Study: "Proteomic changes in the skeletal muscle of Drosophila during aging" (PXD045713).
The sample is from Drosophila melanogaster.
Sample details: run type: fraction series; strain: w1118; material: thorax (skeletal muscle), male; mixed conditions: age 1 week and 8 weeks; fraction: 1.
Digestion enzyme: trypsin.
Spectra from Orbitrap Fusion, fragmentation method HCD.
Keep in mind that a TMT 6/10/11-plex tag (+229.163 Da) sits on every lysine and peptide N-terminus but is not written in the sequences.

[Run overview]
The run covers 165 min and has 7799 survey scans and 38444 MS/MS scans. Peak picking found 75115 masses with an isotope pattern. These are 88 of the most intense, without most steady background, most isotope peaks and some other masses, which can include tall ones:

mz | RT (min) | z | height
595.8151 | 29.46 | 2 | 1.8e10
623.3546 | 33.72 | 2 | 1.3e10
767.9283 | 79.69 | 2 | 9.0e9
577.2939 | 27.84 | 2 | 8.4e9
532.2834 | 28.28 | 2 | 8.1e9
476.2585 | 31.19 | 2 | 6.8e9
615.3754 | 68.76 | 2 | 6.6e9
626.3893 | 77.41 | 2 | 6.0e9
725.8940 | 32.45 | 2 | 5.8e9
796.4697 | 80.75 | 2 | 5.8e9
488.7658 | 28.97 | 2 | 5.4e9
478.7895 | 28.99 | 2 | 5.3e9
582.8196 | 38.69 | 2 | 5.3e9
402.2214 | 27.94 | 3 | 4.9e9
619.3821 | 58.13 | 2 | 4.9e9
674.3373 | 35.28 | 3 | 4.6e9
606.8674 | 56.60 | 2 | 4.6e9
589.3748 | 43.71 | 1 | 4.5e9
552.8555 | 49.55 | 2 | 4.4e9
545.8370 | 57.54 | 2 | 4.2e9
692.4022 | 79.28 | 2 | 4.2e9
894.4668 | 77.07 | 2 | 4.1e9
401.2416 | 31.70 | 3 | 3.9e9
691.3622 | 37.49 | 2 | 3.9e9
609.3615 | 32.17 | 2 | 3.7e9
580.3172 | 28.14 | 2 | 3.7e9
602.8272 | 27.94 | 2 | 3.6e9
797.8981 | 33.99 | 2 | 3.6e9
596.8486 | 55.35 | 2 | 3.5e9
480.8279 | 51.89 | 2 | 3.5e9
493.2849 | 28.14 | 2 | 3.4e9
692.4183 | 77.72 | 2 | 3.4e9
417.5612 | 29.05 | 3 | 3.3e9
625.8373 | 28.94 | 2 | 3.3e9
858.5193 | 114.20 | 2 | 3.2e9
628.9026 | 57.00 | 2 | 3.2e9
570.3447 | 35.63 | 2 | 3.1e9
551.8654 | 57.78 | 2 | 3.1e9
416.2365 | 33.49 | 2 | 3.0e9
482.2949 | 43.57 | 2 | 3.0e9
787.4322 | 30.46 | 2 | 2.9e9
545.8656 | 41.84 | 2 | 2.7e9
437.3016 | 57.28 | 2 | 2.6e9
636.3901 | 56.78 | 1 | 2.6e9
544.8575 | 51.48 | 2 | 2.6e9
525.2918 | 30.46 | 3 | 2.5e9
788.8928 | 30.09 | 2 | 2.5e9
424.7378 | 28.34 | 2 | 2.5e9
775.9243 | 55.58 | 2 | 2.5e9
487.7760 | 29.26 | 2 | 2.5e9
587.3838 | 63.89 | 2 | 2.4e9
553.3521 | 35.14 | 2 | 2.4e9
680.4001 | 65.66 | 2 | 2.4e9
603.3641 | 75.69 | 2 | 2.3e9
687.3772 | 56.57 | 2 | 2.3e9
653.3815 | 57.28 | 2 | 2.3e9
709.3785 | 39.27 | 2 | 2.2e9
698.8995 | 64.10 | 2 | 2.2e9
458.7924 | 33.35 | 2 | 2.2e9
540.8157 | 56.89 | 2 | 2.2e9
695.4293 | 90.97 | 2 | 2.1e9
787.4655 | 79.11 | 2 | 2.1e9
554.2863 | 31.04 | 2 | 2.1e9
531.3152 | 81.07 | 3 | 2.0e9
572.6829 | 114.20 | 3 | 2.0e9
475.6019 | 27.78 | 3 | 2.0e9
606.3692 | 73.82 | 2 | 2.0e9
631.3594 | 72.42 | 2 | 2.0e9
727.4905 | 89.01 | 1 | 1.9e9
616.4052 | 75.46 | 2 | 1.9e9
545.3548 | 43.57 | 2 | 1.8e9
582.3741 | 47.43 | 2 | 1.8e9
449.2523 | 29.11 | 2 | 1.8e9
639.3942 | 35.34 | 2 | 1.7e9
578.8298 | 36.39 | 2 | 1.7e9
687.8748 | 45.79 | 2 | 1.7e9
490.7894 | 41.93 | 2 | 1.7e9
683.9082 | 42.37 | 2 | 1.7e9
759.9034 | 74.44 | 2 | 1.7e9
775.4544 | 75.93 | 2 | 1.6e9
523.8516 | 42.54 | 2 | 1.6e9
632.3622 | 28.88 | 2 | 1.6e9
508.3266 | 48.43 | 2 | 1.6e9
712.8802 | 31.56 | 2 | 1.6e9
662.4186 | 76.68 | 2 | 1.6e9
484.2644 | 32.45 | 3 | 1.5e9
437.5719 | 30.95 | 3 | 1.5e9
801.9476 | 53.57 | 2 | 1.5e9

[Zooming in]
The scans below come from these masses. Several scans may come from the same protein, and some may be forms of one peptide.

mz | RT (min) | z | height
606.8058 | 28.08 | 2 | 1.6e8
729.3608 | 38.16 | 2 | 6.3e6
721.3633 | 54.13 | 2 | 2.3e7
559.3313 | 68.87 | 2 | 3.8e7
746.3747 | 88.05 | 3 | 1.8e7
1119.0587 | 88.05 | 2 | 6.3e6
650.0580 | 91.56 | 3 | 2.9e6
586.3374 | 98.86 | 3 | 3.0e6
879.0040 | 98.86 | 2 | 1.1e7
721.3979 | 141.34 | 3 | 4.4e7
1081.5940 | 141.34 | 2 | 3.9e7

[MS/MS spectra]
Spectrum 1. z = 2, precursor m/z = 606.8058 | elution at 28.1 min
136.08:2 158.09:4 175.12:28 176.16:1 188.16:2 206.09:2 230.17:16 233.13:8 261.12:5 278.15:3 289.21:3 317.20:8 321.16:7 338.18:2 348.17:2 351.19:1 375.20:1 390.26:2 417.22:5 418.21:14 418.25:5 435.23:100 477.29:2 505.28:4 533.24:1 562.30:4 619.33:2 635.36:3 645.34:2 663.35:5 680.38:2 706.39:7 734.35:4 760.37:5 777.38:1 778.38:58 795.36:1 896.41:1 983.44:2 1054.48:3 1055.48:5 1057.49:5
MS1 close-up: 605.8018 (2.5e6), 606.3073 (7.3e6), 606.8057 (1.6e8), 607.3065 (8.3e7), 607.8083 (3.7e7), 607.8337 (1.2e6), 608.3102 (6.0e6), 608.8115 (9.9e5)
First choice: STSGTDPYR
Confidence: confident, 99%
Could also be: none close
Annotation: 136.08 immonium Y, 158.09 y(1)-NH3, 175.12 y(1), 230.17 tag ion, 233.13 int(PY-CO), 261.12 int(PY), 289.21 a(1), 317.20 b(1), 321.16 y(2)-NH3, 338.18 y(2), 390.26 a(2), 417.22 y(3)-H2O, 418.21 y(3)-NH3, 418.25 b(2), 435.23 y(3), 477.29 a(3), 505.28 b(3), 533.24 y(4)-NH3, 562.30 b(4), 635.36 a(5), 645.34 b(5)-H2O, 663.35 b(5), 760.37 b(6)-H2O, 778.38 b(6), 795.36 y(7), 896.41 y(8)

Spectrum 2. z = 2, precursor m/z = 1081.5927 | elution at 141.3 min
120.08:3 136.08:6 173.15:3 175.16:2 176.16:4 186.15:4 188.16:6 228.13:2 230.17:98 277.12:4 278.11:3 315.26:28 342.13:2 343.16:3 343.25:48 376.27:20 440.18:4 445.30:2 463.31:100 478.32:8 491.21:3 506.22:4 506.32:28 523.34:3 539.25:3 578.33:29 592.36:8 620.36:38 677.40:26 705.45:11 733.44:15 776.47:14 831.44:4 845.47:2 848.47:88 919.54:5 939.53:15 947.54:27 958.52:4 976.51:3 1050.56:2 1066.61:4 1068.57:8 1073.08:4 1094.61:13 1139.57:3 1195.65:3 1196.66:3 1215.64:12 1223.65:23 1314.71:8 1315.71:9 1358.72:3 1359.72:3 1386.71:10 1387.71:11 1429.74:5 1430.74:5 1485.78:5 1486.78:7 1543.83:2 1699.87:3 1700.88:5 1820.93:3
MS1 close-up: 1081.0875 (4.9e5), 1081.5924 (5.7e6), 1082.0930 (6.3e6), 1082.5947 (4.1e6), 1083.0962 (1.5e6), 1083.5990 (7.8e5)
First choice: LYNLDVFEYVVDSK
Confidence: confident, 99%
Could also be: none close
Annotation: 120.08 immonium F, 136.08 immonium Y, 228.13 int(NL), 230.17 tag ion, 277.12 int(FE), 278.11 int(YN), 315.26 a(1), 343.16 int(NLD), 343.25 b(1), 376.27 y(1), 440.18 int(FEY), 445.30 y(2)-H2O, 463.31 y(2), 478.32 a(2), 491.21 int(DVFE), 506.22 int(YNLD), 506.32 b(2), 539.25 int(VFEY), 578.33 y(3), 592.36 a(3), 620.36 b(3), 677.40 y(4), 705.45 a(4), 733.44 b(4), 776.47 y(5), 831.44 b(5)-NH3, 848.47 b(5), 919.54 a(6), 939.53 y(6), 947.54 b(6), 1050.56 y(7)-H2O, 1066.61 a(7), 1068.57 y(7), 1073.08 prec-NH3++, 1094.61 b(7), 1195.65 a(8), 1196.66 a(8) 13C, 1215.64 y(8), 1223.65 b(8), 1314.71 y(9), 1315.71 y(9) 13C, 1358.72 a(9), 1359.72 a(9) 13C, 1386.71 b(9), 1387.71 b(9) 13C, 1429.74 y(10), 1430.74 y(10) 13C, 1485.78 b(10), 1486.78 b(10) 13C, 1699.87 b(12), 1700.88 b(12) 13C

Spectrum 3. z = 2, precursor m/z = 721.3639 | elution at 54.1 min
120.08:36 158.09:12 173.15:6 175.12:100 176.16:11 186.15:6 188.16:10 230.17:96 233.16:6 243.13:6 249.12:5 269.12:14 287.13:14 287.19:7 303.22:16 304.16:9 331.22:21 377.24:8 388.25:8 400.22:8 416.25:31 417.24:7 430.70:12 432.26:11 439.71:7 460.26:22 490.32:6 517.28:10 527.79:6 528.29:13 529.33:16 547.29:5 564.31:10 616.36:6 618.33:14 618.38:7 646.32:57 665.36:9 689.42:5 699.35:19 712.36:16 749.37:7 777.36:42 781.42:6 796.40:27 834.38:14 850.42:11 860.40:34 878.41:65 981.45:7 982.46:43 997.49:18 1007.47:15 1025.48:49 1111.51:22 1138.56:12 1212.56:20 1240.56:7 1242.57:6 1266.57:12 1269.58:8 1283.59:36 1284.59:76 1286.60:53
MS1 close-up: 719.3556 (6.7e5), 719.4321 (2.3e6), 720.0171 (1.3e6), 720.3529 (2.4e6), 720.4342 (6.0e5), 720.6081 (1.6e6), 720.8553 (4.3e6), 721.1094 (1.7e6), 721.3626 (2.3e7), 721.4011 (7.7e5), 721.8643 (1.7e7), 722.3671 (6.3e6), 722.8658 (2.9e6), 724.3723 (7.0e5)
First choice: TEGEMTFIER
Confidence: confident, 99%
Could also be: none close
Annotation: 120.08 immonium F, 158.09 y(1)-NH3, 175.12 y(1), 230.17 tag ion, 243.13 int(IE), 249.12 int(TF), 287.13 y(2)-NH3, 303.22 a(1), 304.16 y(2), 331.22 b(1), 400.22 y(3)-NH3, 417.24 y(3), 432.26 a(2), 460.26 b(2), 517.28 b(3), 547.29 y(4)-NH3, 564.31 y(4), 618.33 a(4), 646.32 b(4), 665.36 y(5), 712.36 prec-H2O++, 749.37 a(5), 777.36 b(5), 796.40 y(6), 850.42 a(6), 860.40 b(6)-H2O, 878.41 b(6), 982.46 y(8), 997.49 a(7), 1007.47 b(7)-H2O, 1025.48 b(7), 1111.51 y(9), 1138.56 b(8)

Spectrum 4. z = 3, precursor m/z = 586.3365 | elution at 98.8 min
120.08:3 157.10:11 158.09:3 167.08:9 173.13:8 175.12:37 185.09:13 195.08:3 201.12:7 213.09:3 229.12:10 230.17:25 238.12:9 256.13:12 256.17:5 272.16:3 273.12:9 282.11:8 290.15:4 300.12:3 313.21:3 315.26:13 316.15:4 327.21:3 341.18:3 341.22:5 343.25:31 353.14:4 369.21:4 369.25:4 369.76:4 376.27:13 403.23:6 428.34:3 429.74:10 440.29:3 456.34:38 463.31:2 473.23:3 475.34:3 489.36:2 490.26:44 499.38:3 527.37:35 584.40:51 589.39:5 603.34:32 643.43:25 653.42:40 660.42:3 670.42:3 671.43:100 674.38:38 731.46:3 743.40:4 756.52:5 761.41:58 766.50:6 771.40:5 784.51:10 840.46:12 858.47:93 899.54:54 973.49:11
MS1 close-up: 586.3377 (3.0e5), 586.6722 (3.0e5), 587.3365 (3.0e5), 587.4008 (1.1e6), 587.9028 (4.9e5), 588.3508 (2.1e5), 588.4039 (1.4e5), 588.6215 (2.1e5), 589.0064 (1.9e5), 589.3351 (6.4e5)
First choice: ILAGSIDPSAISIDR
Confidence: confident, 99%
Could also be: none close
Annotation: 157.10 int(PS-CO), 158.09 y(1)-NH3, 167.08 int(PS-H2O), 173.13 int(SI-CO), 175.12 y(1), 185.09 int(PS), 201.12 int(SI), 213.09 int(DP), 229.12 int(ID), 230.17 tag ion, 238.12 int(PSA-H2O), 256.13 int(PSA), 272.16 int(SAI), 273.12 y(2)-NH3, 282.11 int(DPS-H2O), 290.15 y(2), 300.12 int(DPS), 315.26 a(1), 316.15 int(SID), 343.25 b(1), 369.21 int(PSAI), 403.23 y(3), 428.34 a(2), 429.74 y(8)++, 456.34 b(2), 473.23 y(4)-NH3, 490.26 y(4), 499.38 a(3), 527.37 b(3), 584.40 b(4), 603.34 y(5), 643.43 a(5), 653.42 b(5)-H2O, 671.43 b(5), 674.38 y(6), 743.40 y(7)-H2O, 756.52 a(6), 761.41 y(7), 766.50 b(6)-H2O, 784.51 b(6), 840.46 y(8)-H2O, 858.47 y(8), 899.54 b(7), 973.49 y(9)

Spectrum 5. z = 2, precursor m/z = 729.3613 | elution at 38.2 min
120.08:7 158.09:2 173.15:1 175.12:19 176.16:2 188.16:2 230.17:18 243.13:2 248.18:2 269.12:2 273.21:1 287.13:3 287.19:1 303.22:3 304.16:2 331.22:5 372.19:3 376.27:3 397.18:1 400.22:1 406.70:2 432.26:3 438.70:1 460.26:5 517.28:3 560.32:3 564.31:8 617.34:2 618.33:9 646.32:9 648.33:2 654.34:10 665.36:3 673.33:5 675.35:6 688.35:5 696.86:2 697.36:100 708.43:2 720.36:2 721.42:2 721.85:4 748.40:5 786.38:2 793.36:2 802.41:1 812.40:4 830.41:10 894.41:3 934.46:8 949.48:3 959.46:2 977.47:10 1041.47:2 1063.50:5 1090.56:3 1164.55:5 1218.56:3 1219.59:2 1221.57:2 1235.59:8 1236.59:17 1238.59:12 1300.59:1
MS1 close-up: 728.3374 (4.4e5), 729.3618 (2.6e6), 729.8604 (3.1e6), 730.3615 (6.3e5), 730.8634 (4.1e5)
Compared with scan 3, the neutral mass is about 15.99 Da heavier. Shared peaks include that scan's b(1), b(2), b(3), b(4), y(1), y(2), y(4) and y(5). Moved by the same mass: scan 3's b(5) to 793.36, b(6) to 894.41, b(7) to 1041.47, y(6) to 812.40.
First choice: TEGEM[+15.9949]TFIER
Confidence: confident, 99%
Could also be: none close
Annotation: 120.08 immonium F, 158.09 y(1)-NH3, 175.12 y(1), 230.17 tag ion, 287.13 y(2)-NH3, 303.22 a(1), 304.16 y(2), 331.22 b(1), 400.22 y(3)-NH3, 406.70 y(6)++, 432.26 a(2), 460.26 b(2), 517.28 b(3), 564.31 y(4), 618.33 a(4), 646.32 b(4), 648.33 y(5)-NH3, 665.36 y(5), 697.36 prec-CH4SO++, 748.40 y(6)-CH4SO, 793.36 b(5), 812.40 y(6), 830.41 b(6)-CH4SO, 894.41 b(6), 934.46 y(8)-CH4SO, 977.47 b(7)-CH4SO, 1041.47 b(7), 1063.50 y(9)-CH4SO, 1090.56 b(8)-CH4SO, 1219.59 b(9)-CH4SO

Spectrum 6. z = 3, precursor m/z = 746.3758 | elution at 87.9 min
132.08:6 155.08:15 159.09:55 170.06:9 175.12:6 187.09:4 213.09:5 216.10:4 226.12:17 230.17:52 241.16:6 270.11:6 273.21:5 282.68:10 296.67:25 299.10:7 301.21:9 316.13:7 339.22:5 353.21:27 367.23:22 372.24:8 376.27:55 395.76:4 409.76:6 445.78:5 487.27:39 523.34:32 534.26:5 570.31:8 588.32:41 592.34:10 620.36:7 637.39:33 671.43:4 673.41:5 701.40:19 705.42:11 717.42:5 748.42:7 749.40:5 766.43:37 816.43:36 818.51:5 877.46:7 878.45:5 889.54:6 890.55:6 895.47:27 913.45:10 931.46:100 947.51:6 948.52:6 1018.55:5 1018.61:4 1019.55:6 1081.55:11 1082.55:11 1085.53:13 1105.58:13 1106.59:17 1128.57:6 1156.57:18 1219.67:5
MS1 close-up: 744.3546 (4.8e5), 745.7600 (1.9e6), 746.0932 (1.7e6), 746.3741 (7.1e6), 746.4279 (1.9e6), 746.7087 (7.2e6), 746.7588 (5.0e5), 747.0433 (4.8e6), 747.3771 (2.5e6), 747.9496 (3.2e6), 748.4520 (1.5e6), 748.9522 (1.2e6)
First choice: AADTIDDPGAWEENFK
Confidence: confident, 99%
Could also be: none close
Annotation: 155.08 int(PG), 159.09 immonium W, 213.09 int(DP), 226.12 int(PGA), 230.17 tag ion, 270.11 int(DPG), 273.21 a(1), 301.21 b(1), 316.13 int(WE), 372.24 b(2), 376.27 y(1), 487.27 b(3), 523.34 y(2), 570.31 b(4)-H2O, 588.32 b(4), 620.36 y(3)-NH3, 637.39 y(3), 673.41 a(5), 701.40 b(5), 748.42 y(4)-H2O, 749.40 y(4)-NH3, 766.43 y(4), 816.43 b(6), 877.46 y(5)-H2O, 895.47 y(5), 913.45 b(7)-H2O, 931.46 b(7), 1081.55 y(6), 1082.55 y(6) 13C, 1085.53 b(9), 1128.57 a(10), 1156.57 b(10)
Probable second peptide in the scan: HPQLIAQISATENTILTR/3 at m/z 745.76, with 175.12 y(1), 592.34 b(3), 705.42 b(4), 717.42 y(6), 818.51 b(5), 889.54 b(6), 947.51 y(8), 1018.55 y(9), 1105.58 y(10)

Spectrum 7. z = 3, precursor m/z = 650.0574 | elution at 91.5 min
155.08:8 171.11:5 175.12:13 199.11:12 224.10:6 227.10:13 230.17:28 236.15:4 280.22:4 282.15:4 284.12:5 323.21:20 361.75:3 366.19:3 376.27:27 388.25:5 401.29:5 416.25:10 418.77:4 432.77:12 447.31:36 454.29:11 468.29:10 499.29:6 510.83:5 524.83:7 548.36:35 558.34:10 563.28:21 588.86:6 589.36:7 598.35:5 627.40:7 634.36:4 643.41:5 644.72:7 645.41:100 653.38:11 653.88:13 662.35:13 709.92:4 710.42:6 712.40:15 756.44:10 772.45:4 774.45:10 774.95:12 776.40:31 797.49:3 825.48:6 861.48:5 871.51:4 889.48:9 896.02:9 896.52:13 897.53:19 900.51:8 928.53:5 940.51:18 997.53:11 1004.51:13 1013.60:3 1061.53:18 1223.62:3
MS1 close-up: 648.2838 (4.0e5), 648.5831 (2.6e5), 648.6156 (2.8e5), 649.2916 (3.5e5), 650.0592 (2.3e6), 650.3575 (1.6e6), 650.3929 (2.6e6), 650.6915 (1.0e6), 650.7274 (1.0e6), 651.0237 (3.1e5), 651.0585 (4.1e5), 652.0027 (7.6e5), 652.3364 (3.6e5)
First choice: KYNAIQELELIR
Confidence: fairly confident, 90%
Could also be: none close
Annotation: 175.12 y(1), 230.17 tag ion, 401.29 y(3), 432.77 b(3)++, 468.29 b(4)++, 524.83 b(5)++, 588.86 b(6)++, 589.36 b(6)++ 13C, 643.41 y(5), 653.38 b(7)++, 653.88 b(7)++ 13C, 709.92 b(8)++, 710.42 b(8)++ 13C, 772.45 y(6), 774.45 b(9)++, 774.95 b(9)++ 13C, 900.51 y(7), 1013.60 y(8)

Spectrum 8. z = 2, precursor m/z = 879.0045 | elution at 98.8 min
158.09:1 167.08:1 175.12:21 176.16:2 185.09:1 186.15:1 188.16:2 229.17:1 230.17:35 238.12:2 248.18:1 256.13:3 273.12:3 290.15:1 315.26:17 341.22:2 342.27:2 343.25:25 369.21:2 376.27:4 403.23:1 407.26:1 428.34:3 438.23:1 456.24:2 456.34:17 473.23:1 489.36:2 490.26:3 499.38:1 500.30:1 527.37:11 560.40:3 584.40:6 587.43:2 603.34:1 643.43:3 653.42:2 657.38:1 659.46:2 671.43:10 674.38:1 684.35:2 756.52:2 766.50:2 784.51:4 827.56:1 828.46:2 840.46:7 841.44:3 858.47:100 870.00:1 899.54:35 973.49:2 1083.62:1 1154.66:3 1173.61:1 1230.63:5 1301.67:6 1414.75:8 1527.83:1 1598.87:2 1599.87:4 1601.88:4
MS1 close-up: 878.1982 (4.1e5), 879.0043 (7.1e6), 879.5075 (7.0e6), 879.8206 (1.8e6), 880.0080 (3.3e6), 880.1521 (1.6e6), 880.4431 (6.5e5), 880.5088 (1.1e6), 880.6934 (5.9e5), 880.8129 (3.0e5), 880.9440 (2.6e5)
The same neutral mass as scan 4, in a different charge state and at about the same time. Recurring here: scan 4's y(1), y(2), y(3), y(4), y(5), y(6), y(8) and y(9).
First choice: ILAGSIDPSAISIDR
Confidence: confident, 99%
Could also be: none close
Annotation: 158.09 y(1)-NH3, 167.08 int(PS-H2O), 175.12 y(1), 185.09 int(PS), 230.17 tag ion, 238.12 int(PSA-H2O), 256.13 int(PSA), 273.12 y(2)-NH3, 290.15 y(2), 315.26 a(1), 343.25 b(1), 369.21 int(PSAI), 403.23 y(3), 428.34 a(2), 456.24 int(PSAIS), 456.34 b(2), 473.23 y(4)-NH3, 490.26 y(4), 499.38 a(3), 527.37 b(3), 584.40 b(4), 603.34 y(5), 643.43 a(5), 653.42 b(5)-H2O, 671.43 b(5), 674.38 y(6), 756.52 a(6), 766.50 b(6)-H2O, 784.51 b(6), 840.46 y(8)-H2O, 841.44 y(8)-NH3, 858.47 y(8), 870.00 prec-H2O++, 899.54 b(7), 973.49 y(9), 1083.62 b(9), 1154.66 b(10), 1173.61 y(11), 1230.63 y(12), 1301.67 y(13), 1414.75 y(14)

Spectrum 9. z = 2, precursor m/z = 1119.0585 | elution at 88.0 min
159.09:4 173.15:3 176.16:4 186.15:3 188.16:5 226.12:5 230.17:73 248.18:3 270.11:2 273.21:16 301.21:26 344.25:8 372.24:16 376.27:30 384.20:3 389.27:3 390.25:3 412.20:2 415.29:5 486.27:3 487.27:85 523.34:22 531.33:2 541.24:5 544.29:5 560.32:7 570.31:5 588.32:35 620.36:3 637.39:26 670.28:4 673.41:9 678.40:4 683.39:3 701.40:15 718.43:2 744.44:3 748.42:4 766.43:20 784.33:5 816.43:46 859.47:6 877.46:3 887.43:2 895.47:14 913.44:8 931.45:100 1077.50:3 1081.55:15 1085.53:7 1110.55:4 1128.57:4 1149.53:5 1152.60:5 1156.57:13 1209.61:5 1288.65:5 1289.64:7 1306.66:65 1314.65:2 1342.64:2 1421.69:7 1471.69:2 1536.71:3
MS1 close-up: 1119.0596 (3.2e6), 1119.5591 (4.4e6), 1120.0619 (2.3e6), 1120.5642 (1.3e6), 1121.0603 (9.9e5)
The same neutral mass as scan 6, in a different charge state and at about the same time. The peaks in common include that scan's b(9), b(10), y(1), y(2), y(3), y(4), y(5) and y(6).
First choice: AADTIDDPGAWEENFK
Confidence: confident, 99%
Could also be: none close
Annotation: 159.09 immonium W, 226.12 int(PGA), 230.17 tag ion, 270.11 int(DPG), 273.21 a(1), 301.21 b(1), 344.25 a(2), 372.24 b(2), 376.27 y(1), 412.20 int(PGAW), 487.27 b(3), 523.34 y(2), 541.24 int(PGAWE), 560.32 a(4), 570.31 b(4)-H2O, 588.32 b(4), 620.36 y(3)-NH3, 637.39 y(3), 670.28 int(PGAWEE), 673.41 a(5), 683.39 b(5)-H2O, 701.40 b(5), 748.42 y(4)-H2O, 766.43 y(4), 816.43 b(6), 877.46 y(5)-H2O, 895.47 y(5), 913.44 b(7)-H2O, 931.45 b(7), 1081.55 y(6), 1085.53 b(9), 1110.55 prec-NH3++, 1128.57 a(10), 1156.57 b(10), 1209.61 y(8), 1288.65 y(9)-H2O, 1289.64 y(9)-NH3, 1306.66 y(9), 1314.65 a(11), 1342.64 b(11), 1421.69 y(10), 1471.69 b(12), 1536.71 y(11)

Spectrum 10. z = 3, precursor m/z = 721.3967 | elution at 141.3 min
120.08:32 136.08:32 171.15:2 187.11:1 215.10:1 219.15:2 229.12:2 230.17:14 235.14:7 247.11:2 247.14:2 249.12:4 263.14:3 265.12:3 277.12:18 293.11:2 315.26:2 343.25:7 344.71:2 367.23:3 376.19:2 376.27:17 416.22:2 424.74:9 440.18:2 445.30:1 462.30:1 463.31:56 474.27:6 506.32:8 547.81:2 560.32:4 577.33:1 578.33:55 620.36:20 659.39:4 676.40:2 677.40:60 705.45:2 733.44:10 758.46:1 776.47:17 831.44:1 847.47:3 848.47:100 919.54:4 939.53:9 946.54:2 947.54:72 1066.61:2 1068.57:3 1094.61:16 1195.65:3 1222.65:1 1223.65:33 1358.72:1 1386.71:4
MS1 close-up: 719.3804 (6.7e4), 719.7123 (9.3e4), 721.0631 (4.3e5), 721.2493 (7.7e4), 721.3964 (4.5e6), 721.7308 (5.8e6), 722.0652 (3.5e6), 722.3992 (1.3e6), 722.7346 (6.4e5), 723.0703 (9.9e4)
Same neutral mass as scan 2, at another charge and at about the same time. Recurring here: scan 2's b(9), y(1), y(2), y(3), y(4), y(5), y(6) and y(7).
First choice: LYNLDVFEYVVDSK
Confidence: confident, 99%
Could also be: none close
Annotation: 120.08 immonium F, 136.08 immonium Y, 187.11 int(DV-CO), 215.10 int(DV), 219.15 int(VF-CO), 229.12 int(LD), 230.17 tag ion, 235.14 int(YV-CO), 247.14 int(VF), 249.12 int(FE-CO), 263.14 int(YV), 265.12 int(EY-CO), 277.12 int(FE), 293.11 int(EY), 315.26 a(1), 343.25 b(1), 376.19 int(VFE), 376.27 y(1), 440.18 int(FEY), 445.30 y(2)-H2O, 463.31 y(2), 506.32 b(2), 560.32 y(3)-H2O, 578.33 y(3), 620.36 b(3), 659.39 y(4)-H2O, 677.40 y(4), 705.45 a(4), 733.44 b(4), 758.46 y(5)-H2O, 776.47 y(5), 831.44 b(5)-NH3, 848.47 b(5), 919.54 a(6), 939.53 y(6), 947.54 b(6), 1066.61 a(7), 1068.57 y(7), 1094.61 b(7), 1195.65 a(8), 1223.65 b(8), 1358.72 a(9), 1386.71 b(9)

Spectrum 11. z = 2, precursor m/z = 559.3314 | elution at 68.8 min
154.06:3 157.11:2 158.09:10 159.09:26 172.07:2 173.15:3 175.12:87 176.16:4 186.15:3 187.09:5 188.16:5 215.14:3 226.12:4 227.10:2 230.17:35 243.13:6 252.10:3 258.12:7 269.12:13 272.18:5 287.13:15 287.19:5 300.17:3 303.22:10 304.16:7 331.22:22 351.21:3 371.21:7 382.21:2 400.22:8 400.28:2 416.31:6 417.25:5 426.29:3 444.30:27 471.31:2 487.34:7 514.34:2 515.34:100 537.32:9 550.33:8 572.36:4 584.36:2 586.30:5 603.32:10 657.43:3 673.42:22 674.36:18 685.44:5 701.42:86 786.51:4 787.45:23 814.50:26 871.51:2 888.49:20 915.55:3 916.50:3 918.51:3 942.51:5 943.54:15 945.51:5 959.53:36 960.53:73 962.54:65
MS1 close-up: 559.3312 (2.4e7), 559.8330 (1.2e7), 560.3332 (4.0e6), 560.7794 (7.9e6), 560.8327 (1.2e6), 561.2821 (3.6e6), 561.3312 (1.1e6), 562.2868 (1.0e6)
First choice: TLAWIER
Confidence: confident, 99%
Could also be: none close
Annotation: 157.11 y(1)-H2O, 158.09 y(1)-NH3, 159.09 immonium W, 175.12 y(1), 215.14 int(IE-CO), 230.17 tag ion, 243.13 int(IE), 258.12 int(AW), 272.18 int(WI-CO), 287.13 y(2)-NH3, 300.17 int(WI), 303.22 a(1), 304.16 y(2), 331.22 b(1), 371.21 int(LAW), 400.22 y(3)-NH3, 416.31 a(2), 417.25 y(3), 426.29 b(2)-H2O, 444.30 b(2), 487.34 a(3), 515.34 b(3), 550.33 prec-H2O++, 586.30 y(4)-NH3, 603.32 y(4), 673.42 a(4), 674.36 y(5), 701.42 b(4), 786.51 a(5), 787.45 y(6), 814.50 b(5), 915.55 a(6), 943.54 b(6)

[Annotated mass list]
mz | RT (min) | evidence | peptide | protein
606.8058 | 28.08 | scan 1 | STSGTDPYR | GCS2alpha
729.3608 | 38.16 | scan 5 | TEGEM[+15.9949]TFIER | Sdb
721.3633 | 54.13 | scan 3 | TEGEMTFIER | Sdb
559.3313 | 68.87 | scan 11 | TLAWIER | GCS2alpha
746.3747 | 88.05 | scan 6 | AADTIDDPGAWEENFK | GCS2alpha
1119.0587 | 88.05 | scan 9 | AADTIDDPGAWEENFK | GCS2alpha
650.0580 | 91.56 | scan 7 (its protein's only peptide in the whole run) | KYNAIQELELIR | Atg4a (rests on one peptide)
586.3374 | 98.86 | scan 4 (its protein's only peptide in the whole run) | ILAGSIDPSAISIDR | WD repeat-containing protein 44 (Q8IMK1) (rests on one peptide)
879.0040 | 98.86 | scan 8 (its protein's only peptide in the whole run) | ILAGSIDPSAISIDR | WD repeat-containing protein 44 (Q8IMK1) (rests on one peptide)
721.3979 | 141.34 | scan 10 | LYNLDVFEYVVDSK | GCS2alpha
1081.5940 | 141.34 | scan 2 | LYNLDVFEYVVDSK | GCS2alpha

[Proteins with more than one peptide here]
- Scans 1, 2, 6, 9, 10 and 11: 4 peptides of Glucosidase II subunit alpha (GCS2alpha, Q7KMM4). These scans cover residues 196-211, 250-272 and 865-871 of its 924 residues.